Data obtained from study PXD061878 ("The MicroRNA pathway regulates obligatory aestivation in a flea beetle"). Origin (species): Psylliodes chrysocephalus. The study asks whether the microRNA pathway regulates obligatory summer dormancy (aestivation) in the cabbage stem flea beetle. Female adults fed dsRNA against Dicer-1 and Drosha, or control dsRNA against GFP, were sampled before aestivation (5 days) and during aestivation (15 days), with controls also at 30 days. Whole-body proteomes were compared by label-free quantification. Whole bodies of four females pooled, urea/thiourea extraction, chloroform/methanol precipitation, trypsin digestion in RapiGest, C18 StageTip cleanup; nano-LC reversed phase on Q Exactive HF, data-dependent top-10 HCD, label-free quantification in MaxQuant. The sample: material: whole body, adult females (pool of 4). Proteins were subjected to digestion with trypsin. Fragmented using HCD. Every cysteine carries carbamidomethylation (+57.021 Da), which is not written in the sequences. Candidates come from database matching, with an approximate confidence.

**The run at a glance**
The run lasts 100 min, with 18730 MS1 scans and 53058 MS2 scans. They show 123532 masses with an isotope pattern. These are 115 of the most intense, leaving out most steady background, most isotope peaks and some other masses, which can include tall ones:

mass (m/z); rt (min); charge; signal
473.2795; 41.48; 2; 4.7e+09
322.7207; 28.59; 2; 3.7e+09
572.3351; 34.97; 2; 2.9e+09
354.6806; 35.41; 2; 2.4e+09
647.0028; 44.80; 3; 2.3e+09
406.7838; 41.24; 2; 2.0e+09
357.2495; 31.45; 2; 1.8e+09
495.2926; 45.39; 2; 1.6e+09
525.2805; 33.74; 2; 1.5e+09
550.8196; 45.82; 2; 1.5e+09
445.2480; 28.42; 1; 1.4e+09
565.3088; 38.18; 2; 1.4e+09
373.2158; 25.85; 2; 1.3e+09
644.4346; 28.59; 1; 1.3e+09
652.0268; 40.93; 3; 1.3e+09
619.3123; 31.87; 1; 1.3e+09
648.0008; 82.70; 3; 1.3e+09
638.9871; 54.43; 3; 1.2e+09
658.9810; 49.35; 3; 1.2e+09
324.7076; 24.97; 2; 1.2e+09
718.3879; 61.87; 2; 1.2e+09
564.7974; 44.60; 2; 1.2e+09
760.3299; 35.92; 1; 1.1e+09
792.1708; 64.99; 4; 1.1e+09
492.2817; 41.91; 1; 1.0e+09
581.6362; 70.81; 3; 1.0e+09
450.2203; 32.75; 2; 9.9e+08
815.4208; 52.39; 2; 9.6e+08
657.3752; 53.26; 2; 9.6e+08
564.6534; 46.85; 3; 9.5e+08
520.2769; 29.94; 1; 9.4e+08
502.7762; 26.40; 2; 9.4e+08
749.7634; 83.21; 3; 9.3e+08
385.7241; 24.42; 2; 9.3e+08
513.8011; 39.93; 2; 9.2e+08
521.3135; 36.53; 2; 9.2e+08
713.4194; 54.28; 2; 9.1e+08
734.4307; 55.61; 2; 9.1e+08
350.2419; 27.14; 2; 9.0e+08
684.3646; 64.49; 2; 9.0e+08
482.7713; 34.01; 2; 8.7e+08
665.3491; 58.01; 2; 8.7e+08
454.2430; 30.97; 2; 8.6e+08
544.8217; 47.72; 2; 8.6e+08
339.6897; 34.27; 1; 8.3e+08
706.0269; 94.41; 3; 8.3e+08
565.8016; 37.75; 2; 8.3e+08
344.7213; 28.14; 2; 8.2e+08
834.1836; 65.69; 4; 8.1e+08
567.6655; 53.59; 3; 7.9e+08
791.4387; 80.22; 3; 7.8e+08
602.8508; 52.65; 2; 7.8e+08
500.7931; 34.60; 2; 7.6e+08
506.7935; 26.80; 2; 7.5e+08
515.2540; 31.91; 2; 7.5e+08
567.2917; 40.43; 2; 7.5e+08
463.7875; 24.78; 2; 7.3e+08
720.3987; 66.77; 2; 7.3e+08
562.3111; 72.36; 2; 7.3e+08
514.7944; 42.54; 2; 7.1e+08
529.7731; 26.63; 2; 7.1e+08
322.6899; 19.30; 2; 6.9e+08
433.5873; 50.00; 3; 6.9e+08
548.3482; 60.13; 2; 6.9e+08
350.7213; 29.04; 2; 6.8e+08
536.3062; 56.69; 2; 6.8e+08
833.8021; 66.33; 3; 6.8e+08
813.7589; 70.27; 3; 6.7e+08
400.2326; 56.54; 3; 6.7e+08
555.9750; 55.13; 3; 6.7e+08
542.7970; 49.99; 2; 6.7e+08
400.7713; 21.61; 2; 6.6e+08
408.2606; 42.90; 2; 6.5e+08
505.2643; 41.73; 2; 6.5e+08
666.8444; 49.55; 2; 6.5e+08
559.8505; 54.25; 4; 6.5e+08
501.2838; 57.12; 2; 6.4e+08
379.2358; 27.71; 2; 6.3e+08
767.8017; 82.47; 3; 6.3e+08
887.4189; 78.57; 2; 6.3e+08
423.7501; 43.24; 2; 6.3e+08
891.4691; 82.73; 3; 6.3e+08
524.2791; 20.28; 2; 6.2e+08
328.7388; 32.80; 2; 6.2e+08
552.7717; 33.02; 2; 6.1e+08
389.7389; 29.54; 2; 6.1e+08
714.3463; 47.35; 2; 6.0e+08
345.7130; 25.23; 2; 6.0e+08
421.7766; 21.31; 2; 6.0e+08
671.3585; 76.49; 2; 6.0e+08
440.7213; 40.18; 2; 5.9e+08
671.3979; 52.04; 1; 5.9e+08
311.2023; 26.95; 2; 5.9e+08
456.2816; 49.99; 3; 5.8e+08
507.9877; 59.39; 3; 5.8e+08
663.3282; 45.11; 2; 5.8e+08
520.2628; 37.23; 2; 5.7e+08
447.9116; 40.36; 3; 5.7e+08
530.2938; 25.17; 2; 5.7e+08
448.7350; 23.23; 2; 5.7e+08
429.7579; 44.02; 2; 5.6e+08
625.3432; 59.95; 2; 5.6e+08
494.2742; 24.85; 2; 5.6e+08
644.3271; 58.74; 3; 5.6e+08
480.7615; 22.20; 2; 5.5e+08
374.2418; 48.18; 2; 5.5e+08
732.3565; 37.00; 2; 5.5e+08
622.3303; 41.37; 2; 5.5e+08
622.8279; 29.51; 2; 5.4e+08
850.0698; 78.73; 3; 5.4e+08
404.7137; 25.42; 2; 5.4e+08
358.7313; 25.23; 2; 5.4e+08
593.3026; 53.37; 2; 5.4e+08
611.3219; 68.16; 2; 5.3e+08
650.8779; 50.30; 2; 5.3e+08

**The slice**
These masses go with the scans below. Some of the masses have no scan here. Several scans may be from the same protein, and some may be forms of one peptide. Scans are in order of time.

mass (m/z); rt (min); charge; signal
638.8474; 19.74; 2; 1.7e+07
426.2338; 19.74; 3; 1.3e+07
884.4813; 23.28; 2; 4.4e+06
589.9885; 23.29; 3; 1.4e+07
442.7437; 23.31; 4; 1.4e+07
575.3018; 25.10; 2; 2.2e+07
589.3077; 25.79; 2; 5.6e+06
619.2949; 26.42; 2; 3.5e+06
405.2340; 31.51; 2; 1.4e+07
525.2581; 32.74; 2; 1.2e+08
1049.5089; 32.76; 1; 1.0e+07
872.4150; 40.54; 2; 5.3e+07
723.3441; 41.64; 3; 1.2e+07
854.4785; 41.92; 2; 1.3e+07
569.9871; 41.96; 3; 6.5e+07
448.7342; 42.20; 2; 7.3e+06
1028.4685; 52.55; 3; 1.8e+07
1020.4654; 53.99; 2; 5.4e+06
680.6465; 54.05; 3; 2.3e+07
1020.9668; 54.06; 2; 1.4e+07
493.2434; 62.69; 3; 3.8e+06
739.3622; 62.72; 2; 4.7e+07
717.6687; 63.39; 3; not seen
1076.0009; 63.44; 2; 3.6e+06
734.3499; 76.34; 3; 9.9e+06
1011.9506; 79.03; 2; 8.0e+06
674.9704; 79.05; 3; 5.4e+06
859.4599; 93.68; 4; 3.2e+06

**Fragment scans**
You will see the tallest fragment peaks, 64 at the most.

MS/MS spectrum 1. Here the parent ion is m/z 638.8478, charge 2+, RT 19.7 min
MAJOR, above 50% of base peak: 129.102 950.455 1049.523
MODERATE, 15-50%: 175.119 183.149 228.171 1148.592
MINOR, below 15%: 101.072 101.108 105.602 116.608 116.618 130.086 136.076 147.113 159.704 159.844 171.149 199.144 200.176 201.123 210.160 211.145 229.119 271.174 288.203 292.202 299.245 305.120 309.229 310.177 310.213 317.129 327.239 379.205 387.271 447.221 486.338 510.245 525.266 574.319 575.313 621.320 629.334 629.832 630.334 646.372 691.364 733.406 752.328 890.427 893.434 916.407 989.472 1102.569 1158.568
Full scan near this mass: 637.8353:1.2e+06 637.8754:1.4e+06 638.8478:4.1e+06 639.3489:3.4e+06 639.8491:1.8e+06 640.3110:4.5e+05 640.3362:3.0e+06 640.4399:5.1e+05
ID: KVVGCSCVVIR
P(correct): 99%
Identified fragments: 1049.52 = y9, 950.46 = y8, 1148.59 = y10, 228.17 = b2, 175.12 = y1, 327.24 = b3, 630.33 = prec-NH3++, 733.41 = y6, 893.43 = y7, 101.11 = a1, 211.15 = b2-NH3, 309.23 = b3-H2O, 525.27 = y9++, 646.37 = y5, 288.20 = y2, 210.16 = b2-H2O, 200.18 = a2, 387.27 = y3, 299.25 = a3, 317.13 = VGC internal, 271.17 = y2-NH3, 171.15 = VV-CO internal, 486.34 = y4, 447.22 = y7++, 890.43 = b8, 310.21 = b3-NH3, 199.14 = VV internal, 1102.57 = b10

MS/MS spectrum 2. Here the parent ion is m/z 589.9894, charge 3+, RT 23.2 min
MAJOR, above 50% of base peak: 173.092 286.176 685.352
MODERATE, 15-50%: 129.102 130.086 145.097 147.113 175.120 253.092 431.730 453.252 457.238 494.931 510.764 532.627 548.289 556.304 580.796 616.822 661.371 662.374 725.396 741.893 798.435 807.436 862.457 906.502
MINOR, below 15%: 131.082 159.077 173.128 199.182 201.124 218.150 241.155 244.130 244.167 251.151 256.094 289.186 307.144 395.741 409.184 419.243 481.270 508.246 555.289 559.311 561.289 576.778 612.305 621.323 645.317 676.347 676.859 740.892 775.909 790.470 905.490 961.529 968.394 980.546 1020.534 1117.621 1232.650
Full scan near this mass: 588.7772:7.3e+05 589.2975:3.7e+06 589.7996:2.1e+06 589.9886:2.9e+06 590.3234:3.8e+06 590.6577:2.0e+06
ID: TALIHDGVVHGLHEAAK
P(correct): 99%
Identified fragments: 685.35 = y13++, 173.09 = b2, 286.18 = b3, 145.10 = y3++, 129.10 = y1-H2O, 741.89 = y14++, 725.40 = y7, 431.73 = y8++, 147.11 = y1, 798.44 = y15++, 532.63 = y15+++, 616.82 = y12++, 862.46 = y8, 253.09 = HD internal, 556.30 = y16+++, 494.93 = y14+++, 130.09 = y1-NH3, 906.50 = b9, 807.44 = b8, 676.35 = y13-H2O++, 289.19 = y3, 775.91 = b15++, 555.29 = y5, 218.15 = y2, 409.18 = HDGV internal, 559.31 = y11++, 1117.62 = y11, 201.12 = y2-NH3, 1232.65 = y12, 251.15 = IH internal, 481.27 = y9++, 961.53 = y9

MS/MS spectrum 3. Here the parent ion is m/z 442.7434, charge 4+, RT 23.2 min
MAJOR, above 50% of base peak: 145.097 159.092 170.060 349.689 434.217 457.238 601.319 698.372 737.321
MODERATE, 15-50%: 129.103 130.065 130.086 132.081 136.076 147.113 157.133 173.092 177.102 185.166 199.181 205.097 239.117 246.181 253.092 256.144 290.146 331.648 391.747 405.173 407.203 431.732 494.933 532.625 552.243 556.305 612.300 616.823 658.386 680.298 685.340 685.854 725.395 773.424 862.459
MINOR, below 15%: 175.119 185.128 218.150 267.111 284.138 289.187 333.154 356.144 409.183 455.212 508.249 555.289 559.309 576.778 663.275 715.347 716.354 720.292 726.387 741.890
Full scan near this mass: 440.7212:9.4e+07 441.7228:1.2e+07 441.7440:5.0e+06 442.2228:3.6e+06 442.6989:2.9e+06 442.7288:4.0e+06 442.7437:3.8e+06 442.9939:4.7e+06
The same neutral mass as scan 2, at another charge and at about the same time. Recurring here: that scan's y8, y8++, y11++, y12++, y14++, y14+++, y15+++ and y16+++.
ID: TALIHDGVVHGLHEAAK
P(correct): 99%
Identified fragments: 145.10 = y3++, 457.24 = y13+++, 129.10 = y1-H2O, 147.11 = y1, 725.40 = y7, 173.09 = b2, 494.93 = y14+++, 616.82 = y12++, 532.63 = y15+++, 431.73 = y8++, 556.31 = y16+++, 130.09 = y1-NH3, 862.46 = y8, 289.19 = y3, 555.29 = y5, 218.15 = y2, 559.31 = y11++, 409.18 = HDGV internal, 741.89 = y14++

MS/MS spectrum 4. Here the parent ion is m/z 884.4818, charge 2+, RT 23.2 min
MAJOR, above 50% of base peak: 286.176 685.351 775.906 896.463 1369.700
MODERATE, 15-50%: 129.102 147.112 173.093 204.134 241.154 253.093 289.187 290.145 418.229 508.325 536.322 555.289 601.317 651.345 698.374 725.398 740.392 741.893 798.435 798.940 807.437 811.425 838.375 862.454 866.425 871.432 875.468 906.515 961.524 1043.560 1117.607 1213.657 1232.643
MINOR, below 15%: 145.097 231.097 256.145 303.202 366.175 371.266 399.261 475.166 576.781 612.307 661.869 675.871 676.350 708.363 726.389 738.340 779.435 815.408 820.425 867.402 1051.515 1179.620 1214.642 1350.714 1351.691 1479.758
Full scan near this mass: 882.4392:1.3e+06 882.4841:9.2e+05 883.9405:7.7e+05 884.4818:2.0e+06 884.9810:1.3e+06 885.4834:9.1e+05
Same neutral mass as scan 2, at another charge and at about the same time. The peaks in common include scan 2's y7, y8, y9, y11, y12, y13++, y14++ and y15++.
ID: TALIHDGVVHGLHEAAK
P(correct): 99%
Identified fragments: 286.18 = b3, 685.35 = y13++, 1369.70 = y13, 775.91 = b15++, 1117.61 = y11, 1232.64 = y12, 875.47 = prec-H2O++, 651.35 = b6, 811.43 = b16++, 725.40 = y7, 862.45 = y8, 741.89 = y14++, 961.52 = y9, 173.09 = b2, 740.39 = b14++, 807.44 = b8, 536.32 = b5, 289.19 = y3, 555.29 = y5, 798.94 = y15++ 13C, 798.44 = y15++, 418.23 = y4, 906.52 = b9, 253.09 = HD internal, 147.11 = y1, 1043.56 = b10, 1213.66 = b12, 508.33 = a5, 129.10 = y1-H2O, 1214.64 = y12-H2O, 676.35 = y13-H2O++, 399.26 = b4, 371.27 = a4, 708.36 = b7, 675.87 = b13++, 1350.71 = b13, 366.18 = IHD internal, 1351.69 = y13-H2O, 1479.76 = b14, 145.10 = a2

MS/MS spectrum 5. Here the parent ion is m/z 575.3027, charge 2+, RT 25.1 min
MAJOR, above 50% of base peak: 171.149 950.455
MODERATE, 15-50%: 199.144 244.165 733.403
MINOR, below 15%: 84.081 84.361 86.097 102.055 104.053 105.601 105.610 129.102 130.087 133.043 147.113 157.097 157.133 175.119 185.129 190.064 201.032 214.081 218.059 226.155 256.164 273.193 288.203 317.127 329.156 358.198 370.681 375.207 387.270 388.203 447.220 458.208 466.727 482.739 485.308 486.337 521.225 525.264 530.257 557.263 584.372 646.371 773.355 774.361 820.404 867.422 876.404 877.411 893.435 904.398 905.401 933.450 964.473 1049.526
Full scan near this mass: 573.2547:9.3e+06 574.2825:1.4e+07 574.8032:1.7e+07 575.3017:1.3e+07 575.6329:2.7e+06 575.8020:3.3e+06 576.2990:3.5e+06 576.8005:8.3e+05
ID: VVGCSCVVIR with an M+1 precursor
P(correct): 99%
Identified fragments: 171.15 = a2, 950.46 = y8, 199.14 = b2, 733.40 = y6, 175.12 = y1, 129.10 = VG-CO internal, 447.22 = y7++, 387.27 = y3, 893.44 = y7, 86.10 = L/I immonium, 646.37 = y5, 218.06 = GC internal, 525.26 = y9++, 288.20 = y2, 1049.53 = y9, 877.41 = y7-NH3 13C, 256.16 = b3, 133.04 = C(cam) immonium, 486.34 = y4, 190.06 = GC-CO internal, 317.13 = VGC internal, 358.20 = y6-H2O++, 157.10 = VG internal, 466.73 = y8-H2O++, 876.40 = y7-NH3

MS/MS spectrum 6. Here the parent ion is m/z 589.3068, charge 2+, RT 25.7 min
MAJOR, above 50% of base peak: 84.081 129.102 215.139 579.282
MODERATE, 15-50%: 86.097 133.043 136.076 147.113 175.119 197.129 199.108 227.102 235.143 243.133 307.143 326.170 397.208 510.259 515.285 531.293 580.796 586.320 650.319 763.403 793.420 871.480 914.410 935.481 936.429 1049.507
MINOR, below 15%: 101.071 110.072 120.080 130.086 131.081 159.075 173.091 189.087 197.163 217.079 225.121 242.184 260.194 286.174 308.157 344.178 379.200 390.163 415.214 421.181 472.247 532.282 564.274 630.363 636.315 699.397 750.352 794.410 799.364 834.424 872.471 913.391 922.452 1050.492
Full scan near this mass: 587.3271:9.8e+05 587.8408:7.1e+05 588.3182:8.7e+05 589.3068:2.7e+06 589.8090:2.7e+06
ID: KLGEWSGLCK
P(correct): 90%
Identified fragments: 129.10 = y1-H2O, 84.08 = K-NH3 immonium, 86.10 = L/I immonium, 936.43 = y8, 147.11 = y1, 307.14 = y2, 580.80 = prec-NH3++, 1049.51 = y9, 133.04 = C(cam) immonium, 871.48 = b8, 130.09 = y1-NH3, 750.35 = y6, 242.18 = b2, 564.27 = y5

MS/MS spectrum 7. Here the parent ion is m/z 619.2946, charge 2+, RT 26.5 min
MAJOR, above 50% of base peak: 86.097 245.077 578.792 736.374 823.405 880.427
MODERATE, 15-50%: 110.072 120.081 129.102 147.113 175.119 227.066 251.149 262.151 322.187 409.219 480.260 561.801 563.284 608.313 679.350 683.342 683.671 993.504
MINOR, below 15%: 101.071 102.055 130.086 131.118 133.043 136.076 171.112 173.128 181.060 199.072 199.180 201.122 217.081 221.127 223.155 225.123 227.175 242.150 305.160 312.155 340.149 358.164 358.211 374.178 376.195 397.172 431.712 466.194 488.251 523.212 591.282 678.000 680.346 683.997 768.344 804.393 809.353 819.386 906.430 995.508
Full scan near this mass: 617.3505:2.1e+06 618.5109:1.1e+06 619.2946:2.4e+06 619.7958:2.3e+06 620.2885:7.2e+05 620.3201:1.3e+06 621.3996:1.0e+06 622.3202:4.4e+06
ID: EDLGSGAQAFSR
P(correct): 99%
Identified fragments: 880.43 = y9, 86.10 = L/I immonium, 245.08 = b2, 736.37 = y7, 823.41 = y8, 175.12 = y1, 608.31 = y5, 480.26 = y4, 409.22 = y3, 262.15 = y2, 227.07 = b2-H2O, 679.35 = y6, 120.08 = F immonium, 993.50 = y10, 340.15 = b3-H2O, 397.17 = b4-H2O, 171.11 = LG internal, 217.08 = a2, 488.25 = y10-H2O++, 102.06 = a1, 358.16 = b3, 431.71 = y9-H2O++, 101.07 = Q immonium

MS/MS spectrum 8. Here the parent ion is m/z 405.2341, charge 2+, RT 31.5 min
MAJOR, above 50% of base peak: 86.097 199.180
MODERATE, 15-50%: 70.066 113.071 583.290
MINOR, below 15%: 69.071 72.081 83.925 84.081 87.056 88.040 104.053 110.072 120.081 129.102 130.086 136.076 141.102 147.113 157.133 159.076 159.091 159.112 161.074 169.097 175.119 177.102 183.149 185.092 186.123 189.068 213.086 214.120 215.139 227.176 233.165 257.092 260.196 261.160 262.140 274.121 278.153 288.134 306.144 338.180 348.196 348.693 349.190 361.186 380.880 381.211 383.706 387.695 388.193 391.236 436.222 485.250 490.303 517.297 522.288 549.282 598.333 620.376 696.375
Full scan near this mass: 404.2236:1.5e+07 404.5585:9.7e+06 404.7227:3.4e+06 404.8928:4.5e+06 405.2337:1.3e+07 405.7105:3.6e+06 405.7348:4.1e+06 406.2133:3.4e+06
ID: IIFSAMK
P(correct): 95%
Identified fragments: 86.10 = L/I immonium, 199.18 = a2, 583.29 = y5, 120.08 = F immonium, 147.11 = y1, 227.18 = b2, 129.10 = y1-H2O, 84.08 = K-NH3 immonium, 436.22 = y4, 130.09 = y1-NH3, 278.15 = y2, 288.13 = FSA-H2O internal, 306.14 = FSA internal, 233.17 = IF-CO internal, 696.38 = y6, 349.19 = y3, 104.05 = M immonium, 159.08 = SA internal, 261.16 = IF internal, 348.69 = y6++

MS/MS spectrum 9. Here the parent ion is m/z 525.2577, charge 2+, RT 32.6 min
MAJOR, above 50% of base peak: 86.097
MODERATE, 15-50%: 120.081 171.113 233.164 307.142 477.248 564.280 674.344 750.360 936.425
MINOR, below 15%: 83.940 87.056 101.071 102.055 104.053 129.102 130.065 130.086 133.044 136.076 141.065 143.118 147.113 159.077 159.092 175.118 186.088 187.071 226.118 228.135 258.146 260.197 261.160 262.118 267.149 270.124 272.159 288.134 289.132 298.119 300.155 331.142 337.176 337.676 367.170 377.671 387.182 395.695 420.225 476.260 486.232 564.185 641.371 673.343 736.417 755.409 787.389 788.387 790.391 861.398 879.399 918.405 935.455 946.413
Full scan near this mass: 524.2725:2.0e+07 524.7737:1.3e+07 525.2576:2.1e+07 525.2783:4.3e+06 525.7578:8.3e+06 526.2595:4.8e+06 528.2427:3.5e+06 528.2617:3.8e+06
Compared with scan 6, the neutral mass is about 128.10 Da lighter. Recurring here: that scan's y1, y2, y5, y6 and y8.
ID: LGEWSGLCK
P(correct): 99%
Identified fragments: 86.10 = L/I immonium, 171.11 = b2, 564.28 = y5, 936.43 = y8, 307.14 = y2, 750.36 = y6, 477.25 = y4, 159.09 = W immonium, 300.16 = b3, 102.06 = E immonium, 143.12 = a2, 147.11 = y1, 879.40 = y7, 129.10 = y1-H2O, 187.07 = GE internal, 133.04 = C(cam) immonium, 130.09 = y1-NH3, 159.08 = GE-CO internal, 420.23 = y3, 272.16 = a3, 918.41 = y8-H2O, 289.13 = y2-H2O, 367.17 = y6-NH3++, 331.14 = WSG internal, 861.40 = y7-H2O, 486.23 = b4, 258.15 = SGL internal

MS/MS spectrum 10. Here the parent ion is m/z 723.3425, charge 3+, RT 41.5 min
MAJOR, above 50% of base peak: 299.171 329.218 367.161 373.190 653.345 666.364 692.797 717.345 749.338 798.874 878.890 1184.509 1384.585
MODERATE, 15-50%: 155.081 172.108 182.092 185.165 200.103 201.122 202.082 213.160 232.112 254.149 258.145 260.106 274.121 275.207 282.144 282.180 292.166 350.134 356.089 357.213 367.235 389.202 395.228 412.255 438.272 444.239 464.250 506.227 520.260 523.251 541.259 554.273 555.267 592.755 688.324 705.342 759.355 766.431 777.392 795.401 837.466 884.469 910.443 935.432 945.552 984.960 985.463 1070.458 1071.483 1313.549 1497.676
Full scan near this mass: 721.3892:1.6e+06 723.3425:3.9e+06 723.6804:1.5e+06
ID: QAVLCVLAENCDEPMYKK
P(correct): 99%
Identified fragments: 666.36 = y5, 373.19 = VLC internal, 1384.59 = y11, 878.89 = y14++, 749.34 = y12++, 653.35 = b6-H2O, 692.80 = y11++, 1184.51 = y9, 717.35 = prec-H2O+++, 299.17 = b3, 798.87 = y13++, 200.10 = b2, 232.11 = CV-CO internal, 260.11 = CV internal, 1313.55 = y10, 274.12 = LC internal, 395.23 = b4-NH3, 172.11 = a2, 1070.46 = y8, 275.21 = y2, 935.43 = y15++, 910.44 = y7, 766.43 = b7-H2O, 1497.68 = y12, 795.40 = y6, 554.27 = b5-H2O, 282.14 = b3-NH3, 592.76 = y9++, 438.27 = y3, 985.46 = y16++ 13C, 185.17 = VL-CO internal, 837.47 = b8-H2O, 213.16 = VL internal, 182.09 = b2-H2O, 412.26 = b4, 777.39 = y6-H2O, 984.96 = y16++, 292.17 = YK internal, 520.26 = PMYK internal, 389.20 = y6-H2O++

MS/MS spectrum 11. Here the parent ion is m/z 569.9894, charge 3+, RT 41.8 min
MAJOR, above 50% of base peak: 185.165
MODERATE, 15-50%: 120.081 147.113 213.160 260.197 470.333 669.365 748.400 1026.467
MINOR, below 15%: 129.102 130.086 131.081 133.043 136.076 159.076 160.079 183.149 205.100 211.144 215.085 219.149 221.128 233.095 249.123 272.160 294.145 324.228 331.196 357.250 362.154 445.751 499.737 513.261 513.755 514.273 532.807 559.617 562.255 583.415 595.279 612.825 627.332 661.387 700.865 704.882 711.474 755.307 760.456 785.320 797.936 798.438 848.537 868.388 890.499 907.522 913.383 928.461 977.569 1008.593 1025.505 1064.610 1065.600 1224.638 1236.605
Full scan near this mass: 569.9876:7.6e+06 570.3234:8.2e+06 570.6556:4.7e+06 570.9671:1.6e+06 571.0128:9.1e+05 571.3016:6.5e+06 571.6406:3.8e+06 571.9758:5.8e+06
ID: LVSALCSEHQIPLIK
P(correct): 99%
Identified fragments: 185.17 = a2, 748.40 = y13++, 470.33 = y4, 213.16 = b2, 147.11 = y1, 260.20 = y2, 669.37 = y11++, 612.83 = y10++, 129.10 = y1-H2O, 130.09 = y1-NH3, 211.14 = IP internal, 1064.61 = y9, 1224.64 = y10, 848.54 = y7, 159.08 = SA internal, 183.15 = IP-CO internal, 272.16 = SAL internal, 704.88 = y12++, 798.44 = y14++ 13C, 797.94 = y14++, 324.23 = IPL internal, 131.08 = SA-CO internal, 583.42 = y5, 711.47 = y6, 977.57 = y8, 133.04 = C(cam) immonium, 532.81 = y9++

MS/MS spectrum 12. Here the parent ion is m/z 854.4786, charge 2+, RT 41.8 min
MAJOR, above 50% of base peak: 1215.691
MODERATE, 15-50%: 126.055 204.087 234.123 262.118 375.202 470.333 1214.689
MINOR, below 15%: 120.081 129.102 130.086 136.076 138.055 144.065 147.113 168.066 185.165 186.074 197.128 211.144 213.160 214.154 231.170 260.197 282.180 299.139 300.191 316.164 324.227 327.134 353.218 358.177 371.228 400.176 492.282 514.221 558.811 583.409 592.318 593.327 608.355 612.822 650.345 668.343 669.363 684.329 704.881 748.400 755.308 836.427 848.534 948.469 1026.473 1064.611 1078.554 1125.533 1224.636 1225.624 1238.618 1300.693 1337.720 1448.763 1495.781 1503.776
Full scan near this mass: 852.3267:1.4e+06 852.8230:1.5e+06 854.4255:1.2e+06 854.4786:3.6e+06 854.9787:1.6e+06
The same neutral mass as scan 11, in a different charge state and at about the same time. The peaks in common include that scan's y4, y7, y9, y10, y10++, y11++, y12++ and y13++.
ID: LVSALCSEHQIPLIK
P(correct): 99%
Identified fragments: 470.33 = y4, 1238.62 = b11, 748.40 = y13++, 185.17 = a2, 213.16 = b2, 1224.64 = y10, 260.20 = y2, 1125.53 = b10, 147.11 = y1, 353.22 = b4-H2O, 1064.61 = y9, 129.10 = y1-H2O, 1495.78 = y13, 371.23 = b4, 130.09 = y1-NH3, 1337.72 = y11, 324.23 = IPL internal, 669.36 = y11++, 612.82 = y10++, 848.53 = y7, 704.88 = y12++, 300.19 = b3, 282.18 = b3-H2O, 1448.76 = b13, 668.34 = b12++

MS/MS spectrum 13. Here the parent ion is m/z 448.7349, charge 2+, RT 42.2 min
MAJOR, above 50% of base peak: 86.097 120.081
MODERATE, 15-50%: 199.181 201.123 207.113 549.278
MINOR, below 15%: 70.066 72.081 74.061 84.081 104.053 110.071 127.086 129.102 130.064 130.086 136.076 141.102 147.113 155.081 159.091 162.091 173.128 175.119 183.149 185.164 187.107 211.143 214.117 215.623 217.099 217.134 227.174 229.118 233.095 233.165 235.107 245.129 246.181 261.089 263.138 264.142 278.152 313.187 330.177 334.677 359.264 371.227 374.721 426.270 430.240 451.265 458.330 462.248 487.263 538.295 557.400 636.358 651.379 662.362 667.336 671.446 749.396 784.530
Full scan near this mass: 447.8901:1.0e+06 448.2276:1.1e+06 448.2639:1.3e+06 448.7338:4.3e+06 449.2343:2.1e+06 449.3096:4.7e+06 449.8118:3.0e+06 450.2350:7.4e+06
ID: FSLSWTR
P(correct): 85%
Runners-up: FSISWTR (confidence 10%)
Identified fragments (best match): 86.10 = L/I immonium, 120.08 = F immonium, 201.12 = SL internal, 207.11 = a2, 549.28 = y4, 662.36 = y5, 235.11 = b2, 749.40 = y6, 175.12 = y1, 173.13 = SL-CO internal, 159.09 = W immonium, 462.25 = y3, 217.10 = b2-H2O, 74.06 = T immonium, 330.18 = b3-H2O
Likely also present: LLNVVIVK (2+, m/z 449.31): 147.11 = y1, 227.17 = b2, 246.18 = y2, 359.26 = y3, 458.33 = y4, 557.40 = y5, 671.45 = y6, 784.53 = y7

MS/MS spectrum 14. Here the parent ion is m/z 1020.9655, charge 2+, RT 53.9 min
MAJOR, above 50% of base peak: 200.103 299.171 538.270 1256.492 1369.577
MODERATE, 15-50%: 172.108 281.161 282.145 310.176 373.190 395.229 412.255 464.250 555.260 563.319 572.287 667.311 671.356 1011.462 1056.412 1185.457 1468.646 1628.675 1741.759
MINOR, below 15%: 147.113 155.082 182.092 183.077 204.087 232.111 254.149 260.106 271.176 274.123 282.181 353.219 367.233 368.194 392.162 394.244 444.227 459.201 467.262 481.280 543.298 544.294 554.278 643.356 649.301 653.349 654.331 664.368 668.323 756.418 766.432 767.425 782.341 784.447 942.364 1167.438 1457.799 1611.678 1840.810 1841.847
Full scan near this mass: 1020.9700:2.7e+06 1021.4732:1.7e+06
ID: QAVLCVLAENCDEPMYK with an M+1 precursor
P(correct): 99%
Identified fragments: 299.17 = b3, 538.27 = y4, 1256.49 = y10, 1369.58 = y11, 200.10 = b2, 1628.68 = y13, 1185.46 = y9, 395.23 = b4-NH3, 1468.65 = y12, 1741.76 = y14, 1056.41 = y8, 412.26 = b4, 373.19 = VLC internal, 310.18 = y2, 667.31 = y5, 1011.46 = prec-H2O++, 555.26 = b5-NH3, 281.16 = b3-H2O, 282.15 = b3-NH3, 572.29 = b5, 671.36 = b6, 172.11 = a2, 649.30 = y5-H2O, 942.36 = y7, 274.12 = LC internal, 182.09 = b2-H2O, 260.11 = CV internal, 654.33 = b6-NH3, 394.24 = b4-H2O, 271.18 = a3, 147.11 = y1, 782.34 = y6, 444.23 = AVLC internal, 1167.44 = y9-H2O, 544.29 = a5, 232.11 = CV-CO internal, 766.43 = b7-H2O, 643.36 = a6, 392.16 = PMY internal, 554.28 = b5-H2O, 653.35 = b6-H2O, 183.08 = b2-NH3

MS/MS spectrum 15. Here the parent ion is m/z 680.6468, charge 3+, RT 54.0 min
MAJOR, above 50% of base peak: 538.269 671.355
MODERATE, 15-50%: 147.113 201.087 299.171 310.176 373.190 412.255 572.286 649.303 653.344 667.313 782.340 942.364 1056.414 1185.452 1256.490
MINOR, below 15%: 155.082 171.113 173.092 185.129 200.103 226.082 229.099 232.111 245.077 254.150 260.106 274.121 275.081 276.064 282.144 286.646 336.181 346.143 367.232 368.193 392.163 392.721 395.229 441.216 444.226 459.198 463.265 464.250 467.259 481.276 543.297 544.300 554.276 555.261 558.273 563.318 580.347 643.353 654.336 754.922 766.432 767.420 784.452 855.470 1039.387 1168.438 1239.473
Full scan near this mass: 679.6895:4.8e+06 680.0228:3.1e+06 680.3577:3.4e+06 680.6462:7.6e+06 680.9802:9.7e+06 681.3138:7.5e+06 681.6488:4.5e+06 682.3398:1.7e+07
Relative to scan 10, the neutral mass is about 128.09 Da lighter. Recurring here: that scan's b2, b3 and b4. Moved by the same mass: that scan's y3 to 310.18 (y2 here), y5 to 538.27 (y4 here), y6 to 667.31 (y5 here), y7 to 782.34 (y6 here), y8 to 942.36 (y7 here).
ID: QAVLCVLAENCDEPMYK
P(correct): 99%
Identified fragments: 538.27 = y4, 671.36 = b6, 572.29 = b5, 310.18 = y2, 1056.41 = y8, 782.34 = y6, 299.17 = b3, 147.11 = y1, 942.36 = y7, 1256.49 = y10, 412.26 = b4, 653.34 = b6-H2O, 667.31 = y5, 373.19 = VLC internal, 201.09 = AE internal, 1185.45 = y9, 649.30 = y5-H2O, 200.10 = b2, 395.23 = b4-NH3, 555.26 = b5-NH3, 554.28 = b5-H2O, 232.11 = CV-CO internal, 1168.44 = y9-NH3, 229.10 = PM internal, 260.11 = CV internal, 1239.47 = y10-NH3, 282.14 = b3-NH3, 1039.39 = y8-NH3, 444.23 = AVLC internal, 766.43 = b7-H2O, 274.12 = LC internal, 392.16 = PMY internal, 276.06 = CD internal, 441.22 = y3, 173.09 = AE-CO internal, 185.13 = LA internal, 245.08 = DE internal, 275.08 = NC internal, 855.47 = b8, 171.11 = AV internal

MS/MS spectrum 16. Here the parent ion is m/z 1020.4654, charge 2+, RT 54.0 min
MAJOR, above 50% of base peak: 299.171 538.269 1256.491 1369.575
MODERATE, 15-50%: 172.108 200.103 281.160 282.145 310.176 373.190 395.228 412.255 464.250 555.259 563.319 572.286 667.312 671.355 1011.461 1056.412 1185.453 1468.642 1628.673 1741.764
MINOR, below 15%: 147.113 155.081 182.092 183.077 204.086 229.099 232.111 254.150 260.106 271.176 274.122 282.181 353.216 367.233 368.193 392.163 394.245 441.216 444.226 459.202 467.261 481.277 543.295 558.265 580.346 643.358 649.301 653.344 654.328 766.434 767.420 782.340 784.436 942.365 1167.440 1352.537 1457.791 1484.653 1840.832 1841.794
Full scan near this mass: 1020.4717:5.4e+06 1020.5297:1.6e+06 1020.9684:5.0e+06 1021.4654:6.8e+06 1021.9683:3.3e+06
Same neutral mass as scan 15, in a different charge state and at about the same time. The peaks in common include that scan's y3, y4, y5, y6, y7, y8, y9 and y10.
ID: QAVLCVLAENCDEPMYK
P(correct): 99%
Identified fragments: 538.27 = y4, 299.17 = b3, 1256.49 = y10, 1369.58 = y11, 200.10 = b2, 1628.67 = y13, 1185.45 = y9, 1468.64 = y12, 1741.76 = y14, 1056.41 = y8, 1011.46 = prec-H2O++, 395.23 = b4-NH3, 373.19 = VLC internal, 412.26 = b4, 667.31 = y5, 310.18 = y2, 555.26 = b5-NH3, 282.15 = b3-NH3, 572.29 = b5, 671.36 = b6, 281.16 = b3-H2O, 172.11 = a2, 942.37 = y7, 649.30 = y5-H2O, 654.33 = b6-NH3, 274.12 = LC internal, 271.18 = a3, 394.25 = b4-H2O, 182.09 = b2-H2O, 1840.83 = y15, 444.23 = AVLC internal, 782.34 = y6, 147.11 = y1, 1167.44 = y9-H2O, 260.11 = CV internal, 653.34 = b6-H2O, 232.11 = CV-CO internal, 784.44 = b7, 766.43 = b7-H2O, 229.10 = PM internal, 392.16 = PMY internal, 1484.65 = b13-H2O, 441.22 = y3, 183.08 = b2-NH3, 643.36 = a6, 1352.54 = y11-NH3

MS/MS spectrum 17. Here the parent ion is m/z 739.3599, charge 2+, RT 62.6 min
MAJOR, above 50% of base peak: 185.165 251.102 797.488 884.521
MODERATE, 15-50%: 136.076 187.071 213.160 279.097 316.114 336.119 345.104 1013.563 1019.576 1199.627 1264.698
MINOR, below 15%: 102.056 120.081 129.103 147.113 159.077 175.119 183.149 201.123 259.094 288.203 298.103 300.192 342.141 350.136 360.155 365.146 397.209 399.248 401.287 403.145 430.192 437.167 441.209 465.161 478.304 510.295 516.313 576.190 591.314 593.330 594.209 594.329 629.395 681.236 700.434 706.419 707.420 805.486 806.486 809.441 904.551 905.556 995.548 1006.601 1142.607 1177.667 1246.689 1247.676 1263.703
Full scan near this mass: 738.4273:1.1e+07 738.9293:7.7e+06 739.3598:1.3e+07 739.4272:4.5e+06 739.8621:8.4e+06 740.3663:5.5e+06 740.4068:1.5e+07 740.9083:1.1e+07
ID: DYGEESPALDILR
P(correct): 99%
Identified fragments: 251.10 = a2, 797.49 = y7, 884.52 = y8, 1013.56 = y9, 279.10 = b2, 1199.63 = y11, 336.12 = b3, 187.07 = GE internal, 136.08 = Y immonium, 316.11 = GEE internal, 175.12 = y1, 401.29 = y3, 516.31 = y4, 465.16 = b4, 399.25 = y7++, 1142.61 = y10, 995.55 = y9-H2O, 629.40 = y5, 159.08 = GE-CO internal, 437.17 = a4, 288.20 = y2, 259.09 = EE internal, 700.43 = y6, 510.30 = PALDI internal, 403.15 = GEES internal, 350.14 = YGE internal, 102.06 = E immonium, 397.21 = PALD internal, 594.21 = b5, 591.31 = y11-H2O++, 681.24 = b6, 298.10 = GEE-H2O internal, 576.19 = b5-H2O

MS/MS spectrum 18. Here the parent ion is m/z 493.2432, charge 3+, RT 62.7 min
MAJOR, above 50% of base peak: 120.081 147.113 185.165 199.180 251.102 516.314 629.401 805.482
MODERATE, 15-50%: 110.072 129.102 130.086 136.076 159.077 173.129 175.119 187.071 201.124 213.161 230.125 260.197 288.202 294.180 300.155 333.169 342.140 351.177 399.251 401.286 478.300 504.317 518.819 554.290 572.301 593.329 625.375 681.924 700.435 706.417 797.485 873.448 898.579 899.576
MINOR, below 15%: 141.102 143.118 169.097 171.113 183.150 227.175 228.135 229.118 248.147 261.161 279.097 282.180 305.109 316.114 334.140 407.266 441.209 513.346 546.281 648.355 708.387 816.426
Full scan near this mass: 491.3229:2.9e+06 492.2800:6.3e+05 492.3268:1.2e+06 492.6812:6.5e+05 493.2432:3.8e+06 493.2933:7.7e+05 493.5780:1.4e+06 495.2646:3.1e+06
The same neutral mass as scan 17, at another charge and at about the same time. Recurring here: scan 17's y1, y2, y3, y4, y5, y6, y7 and y7++.
ID: DYGEESPALDILR
P(correct): 99%
Identified fragments: 251.10 = a2, 516.31 = y4, 629.40 = y5, 136.08 = Y immonium, 401.29 = y3, 797.49 = y7, 399.25 = y7++, 700.44 = y6, 175.12 = y1, 300.16 = ALD internal, 288.20 = y2, 279.10 = b2, 316.11 = GEE internal, 282.18 = PAL internal

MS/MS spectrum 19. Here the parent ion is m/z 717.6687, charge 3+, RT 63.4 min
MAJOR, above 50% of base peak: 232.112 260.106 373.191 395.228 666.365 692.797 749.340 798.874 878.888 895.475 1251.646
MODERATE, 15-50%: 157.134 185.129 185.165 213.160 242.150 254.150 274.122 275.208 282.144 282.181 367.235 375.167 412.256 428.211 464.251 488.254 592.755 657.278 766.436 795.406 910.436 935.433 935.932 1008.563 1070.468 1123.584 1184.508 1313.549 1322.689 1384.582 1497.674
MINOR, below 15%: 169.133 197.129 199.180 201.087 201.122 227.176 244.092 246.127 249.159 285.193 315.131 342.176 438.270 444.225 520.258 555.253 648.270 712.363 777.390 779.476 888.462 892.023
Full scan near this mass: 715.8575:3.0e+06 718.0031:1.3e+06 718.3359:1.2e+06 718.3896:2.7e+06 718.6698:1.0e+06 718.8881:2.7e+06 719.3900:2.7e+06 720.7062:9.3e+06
Compared with scan 10, the neutral mass is about 17.02 Da lighter. The peaks in common include scan 10's y10, y11, y11++, y12, y12++, y13++, y14++ and y15++. Shifted by that mass: that scan's b3 to 282.14, b4 to 395.23.
ID: (pyro)-QAVLCVLAENCDEPMYKK
P(correct): 99%
Identified fragments: 749.34 = y12++, 878.89 = y14++, 692.80 = y11++, 798.87 = y13++, 395.23 = b4, 666.37 = y5, 260.11 = CV internal, 232.11 = CV-CO internal, 373.19 = VLC internal, 1384.58 = y11, 274.12 = LC internal, 367.24 = a4, 282.14 = b3, 1184.51 = y9, 254.15 = a3, 1313.55 = y10, 185.17 = VL-CO internal, 935.93 = y15++ 13C, 275.21 = y2, 1070.47 = y8, 657.28 = y10++, 213.16 = VL internal, 1497.67 = y12, 935.43 = y15++, 592.76 = y9++, 795.41 = y6, 910.44 = y7, 438.27 = y3, 315.13 = AEN internal, 444.23 = AVLC internal, 244.09 = EN internal, 520.26 = PMYK internal, 648.27 = y10-H2O++, 201.09 = AE internal, 777.39 = y6-H2O, 246.13 = LC-CO internal
Likely also present: LAGADIETYLLEK (2+, m/z 718.39): 185.13 = b2, 242.15 = b3, 428.21 = b5, 766.44 = y6, 895.48 = y7, 1008.56 = y8, 1123.58 = y9, 1251.65 = y11, 1322.69 = y12

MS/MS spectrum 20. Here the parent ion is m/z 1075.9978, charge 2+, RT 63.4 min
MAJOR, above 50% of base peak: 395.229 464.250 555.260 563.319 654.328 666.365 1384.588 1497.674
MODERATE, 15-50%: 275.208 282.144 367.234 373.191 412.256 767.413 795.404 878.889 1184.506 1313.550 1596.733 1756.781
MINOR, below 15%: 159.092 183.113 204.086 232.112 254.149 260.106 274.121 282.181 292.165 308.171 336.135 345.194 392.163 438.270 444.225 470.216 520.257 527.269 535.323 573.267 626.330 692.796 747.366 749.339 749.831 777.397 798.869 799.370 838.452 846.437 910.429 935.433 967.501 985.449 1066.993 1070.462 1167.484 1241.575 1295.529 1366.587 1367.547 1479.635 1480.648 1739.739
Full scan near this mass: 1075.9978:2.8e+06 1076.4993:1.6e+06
Same neutral mass as scan 19, in a different charge state and at about the same time. The peaks in common include scan 19's y10, y11, y11++, y12, y12++, y13++, y14++ and y15++.
ID: (pyro)-QAVLCVLAENCDEPMYKK
P(correct): 99%
Identified fragments: 1384.59 = y11, 395.23 = b4, 1497.67 = y12, 666.37 = y5, 555.26 = b5, 654.33 = b6, 1313.55 = y10, 1184.51 = y9, 367.23 = a4, 767.41 = b7, 1596.73 = y13, 795.40 = y6, 373.19 = VLC internal, 1756.78 = y14, 282.14 = b3, 878.89 = y14++, 275.21 = y2, 935.43 = y15++, 1070.46 = y8, 749.34 = y12++, 520.26 = PMYK internal, 232.11 = CV-CO internal, 438.27 = y3, 274.12 = LC internal, 838.45 = b8, 260.11 = CV internal, 777.40 = y6-H2O, 1480.65 = y12-NH3, 1295.53 = y10-H2O, 292.17 = YK internal, 799.37 = y13++ 13C, 1367.55 = y11-NH3, 254.15 = a3, 910.43 = y7, 798.87 = y13++, 1066.99 = prec-H2O++, 626.33 = a6, 1366.59 = y11-H2O, 444.23 = AVLC internal, 692.80 = y11++, 392.16 = PMY internal, 527.27 = a5, 967.50 = b9, 1167.48 = y9-NH3, 1241.58 = b11, 1739.74 = y14-NH3

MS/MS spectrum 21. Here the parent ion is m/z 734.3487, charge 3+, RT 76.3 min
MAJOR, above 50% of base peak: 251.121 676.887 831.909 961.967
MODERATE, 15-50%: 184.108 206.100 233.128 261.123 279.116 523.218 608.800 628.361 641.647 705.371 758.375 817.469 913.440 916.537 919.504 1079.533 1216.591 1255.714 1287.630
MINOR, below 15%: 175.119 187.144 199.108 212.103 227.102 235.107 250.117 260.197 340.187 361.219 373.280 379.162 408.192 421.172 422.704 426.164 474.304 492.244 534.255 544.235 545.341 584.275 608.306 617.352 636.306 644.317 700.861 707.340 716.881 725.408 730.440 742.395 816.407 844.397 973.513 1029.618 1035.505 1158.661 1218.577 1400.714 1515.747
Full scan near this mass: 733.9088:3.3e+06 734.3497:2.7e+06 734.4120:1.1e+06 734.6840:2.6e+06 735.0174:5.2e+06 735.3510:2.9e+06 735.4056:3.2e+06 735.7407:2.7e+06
ID: MFPYFDIAHCTLCALSVR
P(correct): 99%
Identified fragments: 251.12 = a2, 961.97 = y16++, 831.91 = y14++, 233.13 = PY-CO internal, 913.44 = y15++, 1079.53 = y9, 641.65 = y16+++, 261.12 = PY internal, 1216.59 = y10, 705.37 = y6, 523.22 = PYFD internal, 1287.63 = y11, 279.12 = b2, 608.80 = y10++, 758.38 = y13++, 919.50 = y8, 700.86 = y12++, 545.34 = y5, 644.32 = y11++, 175.12 = y1, 361.22 = y3, 636.31 = PYFDI internal, 707.34 = PYFDIA internal, 408.19 = FPY internal, 474.30 = y4, 426.16 = YFD internal, 1035.51 = y17++, 1400.71 = y12, 1515.75 = y13

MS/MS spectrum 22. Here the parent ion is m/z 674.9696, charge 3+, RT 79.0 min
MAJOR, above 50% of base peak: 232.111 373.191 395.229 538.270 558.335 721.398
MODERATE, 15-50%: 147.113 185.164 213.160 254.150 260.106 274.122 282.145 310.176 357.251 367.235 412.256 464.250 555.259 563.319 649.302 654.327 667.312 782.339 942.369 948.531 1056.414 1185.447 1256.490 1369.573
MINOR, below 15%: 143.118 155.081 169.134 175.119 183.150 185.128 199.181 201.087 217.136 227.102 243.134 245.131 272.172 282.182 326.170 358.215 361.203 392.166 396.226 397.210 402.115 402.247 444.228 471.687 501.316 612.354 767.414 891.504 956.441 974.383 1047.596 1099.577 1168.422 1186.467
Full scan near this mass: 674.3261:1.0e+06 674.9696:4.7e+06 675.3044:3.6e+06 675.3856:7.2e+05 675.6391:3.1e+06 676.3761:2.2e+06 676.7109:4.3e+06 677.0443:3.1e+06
Relative to scan 16, this peptide measures about 17.03 Da lighter. The peaks in common include that scan's y4, y5, y6, y7, y8, y9, y10 and y11. Shifted by that mass: scan 16's b3 to 282.15, b4 to 395.23, b5 to 555.26, b6 to 654.33, b7 to 767.41.
ID: (pyro)-QAVLCVLAENCDEPMYK
P(correct): 99%
Identified fragments: 538.27 = y4, 395.23 = b4, 373.19 = VLC internal, 232.11 = CV-CO internal, 782.34 = y6, 260.11 = CV internal, 310.18 = y2, 282.15 = b3, 1056.41 = y8, 147.11 = y1, 1256.49 = y10, 942.37 = y7, 367.24 = a4, 274.12 = LC internal, 254.15 = a3, 667.31 = y5, 555.26 = b5, 654.33 = b6, 1185.45 = y9, 649.30 = y5-H2O, 213.16 = VL internal, 1369.57 = y11, 185.16 = VL-CO internal, 227.10 = EP internal, 185.13 = LA internal, 444.23 = AVLC internal, 471.69 = y7++, 201.09 = AE internal, 155.08 = a2, 1168.42 = y9-NH3, 767.41 = b7, 956.44 = y16++, 392.17 = PMY internal

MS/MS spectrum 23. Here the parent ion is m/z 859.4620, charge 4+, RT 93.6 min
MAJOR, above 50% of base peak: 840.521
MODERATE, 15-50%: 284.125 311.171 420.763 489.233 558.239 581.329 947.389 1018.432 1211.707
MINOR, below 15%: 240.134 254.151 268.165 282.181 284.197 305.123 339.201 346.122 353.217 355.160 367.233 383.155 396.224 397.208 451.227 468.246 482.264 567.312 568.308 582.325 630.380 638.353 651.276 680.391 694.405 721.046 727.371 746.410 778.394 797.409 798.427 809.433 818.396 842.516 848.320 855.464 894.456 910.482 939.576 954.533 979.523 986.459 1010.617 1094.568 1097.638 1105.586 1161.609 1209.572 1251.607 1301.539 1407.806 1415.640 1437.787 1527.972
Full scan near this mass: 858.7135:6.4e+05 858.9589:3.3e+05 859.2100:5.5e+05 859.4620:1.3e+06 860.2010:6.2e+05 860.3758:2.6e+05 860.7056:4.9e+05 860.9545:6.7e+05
ID: no reliable match

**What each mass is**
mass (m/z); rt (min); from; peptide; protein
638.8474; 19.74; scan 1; KVVGCSCVVIR; 40S ribosomal protein S12 (A0A9P0D6X1)
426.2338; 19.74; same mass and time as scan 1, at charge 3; KVVGCSCVVIR; 40S ribosomal protein S12 (A0A9P0D6X1)
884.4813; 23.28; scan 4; TALIHDGVVHGLHEAAK; 40S ribosomal protein S12 (A0A9P0D6X1)
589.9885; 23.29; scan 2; TALIHDGVVHGLHEAAK; 40S ribosomal protein S12 (A0A9P0D6X1)
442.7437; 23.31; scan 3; TALIHDGVVHGLHEAAK; 40S ribosomal protein S12 (A0A9P0D6X1)
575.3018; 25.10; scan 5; VVGCSCVVIR with an M+1 precursor; 40S ribosomal protein S12 (A0A9P0D6X1)
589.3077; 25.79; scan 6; KLGEWSGLCK; 40S ribosomal protein S12 (A0A9P0D6X1)
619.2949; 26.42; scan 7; EDLGSGAQAFSR; Trimeric intracellular cation channel type 1B.1 (A0A9P0CDR7)
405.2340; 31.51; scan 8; IIFSAMK; Trimeric intracellular cation channel type 1B.1 (A0A9P0CDR7)
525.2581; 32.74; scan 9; LGEWSGLCK; 40S ribosomal protein S12 (A0A9P0D6X1)
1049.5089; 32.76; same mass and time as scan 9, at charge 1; LGEWSGLCK; 40S ribosomal protein S12 (A0A9P0D6X1)
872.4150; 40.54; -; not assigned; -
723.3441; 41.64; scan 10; QAVLCVLAENCDEPMYKK; 40S ribosomal protein S12 (A0A9P0D6X1)
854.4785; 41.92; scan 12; LVSALCSEHQIPLIK; 40S ribosomal protein S12 (A0A9P0D6X1)
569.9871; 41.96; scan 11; LVSALCSEHQIPLIK; 40S ribosomal protein S12 (A0A9P0D6X1)
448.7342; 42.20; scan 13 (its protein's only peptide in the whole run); FSLSWTR; Uncharacterized protein (A0A9P0GAN1) (rests on one peptide)
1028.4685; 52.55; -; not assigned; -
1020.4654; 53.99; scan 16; QAVLCVLAENCDEPMYK; 40S ribosomal protein S12 (A0A9P0D6X1)
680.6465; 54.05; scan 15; QAVLCVLAENCDEPMYK; 40S ribosomal protein S12 (A0A9P0D6X1)
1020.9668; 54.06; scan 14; QAVLCVLAENCDEPMYK with an M+1 precursor; 40S ribosomal protein S12 (A0A9P0D6X1)
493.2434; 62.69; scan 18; DYGEESPALDILR; 40S ribosomal protein S12 (A0A9P0D6X1)
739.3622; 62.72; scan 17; DYGEESPALDILR; 40S ribosomal protein S12 (A0A9P0D6X1)
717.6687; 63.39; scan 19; (pyro)-QAVLCVLAENCDEPMYKK; 40S ribosomal protein S12 (A0A9P0D6X1)
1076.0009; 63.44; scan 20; (pyro)-QAVLCVLAENCDEPMYKK; 40S ribosomal protein S12 (A0A9P0D6X1)
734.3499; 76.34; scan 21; MFPYFDIAHCTLCALSVR; Trimeric intracellular cation channel type 1B.1 (A0A9P0CDR7)
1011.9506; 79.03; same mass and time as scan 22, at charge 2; (pyro)-QAVLCVLAENCDEPMYK; 40S ribosomal protein S12 (A0A9P0D6X1)
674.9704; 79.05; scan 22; (pyro)-QAVLCVLAENCDEPMYK; 40S ribosomal protein S12 (A0A9P0D6X1)
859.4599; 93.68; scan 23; not assigned; -

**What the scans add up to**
- Scans 1, 2, 3, 4, 5, 6, 9, 10, 11, 12, 14, 15, 16, 17, 18, 19, 20 and 22: 9 peptides of 40S ribosomal protein S12 (PSYICH_LOCUS11156, A0A9P0D6X1). These scans cover residues 33-49, 55-87, 93-102 and 111-134 of its 141 residues.
- Scans 7, 8 and 21: 3 peptides of Trimeric intracellular cation channel type 1B.1 (PSYICH_LOCUS58, A0A9P0CDR7). These scans cover residues 18-47 and 115-121 of its 276 residues.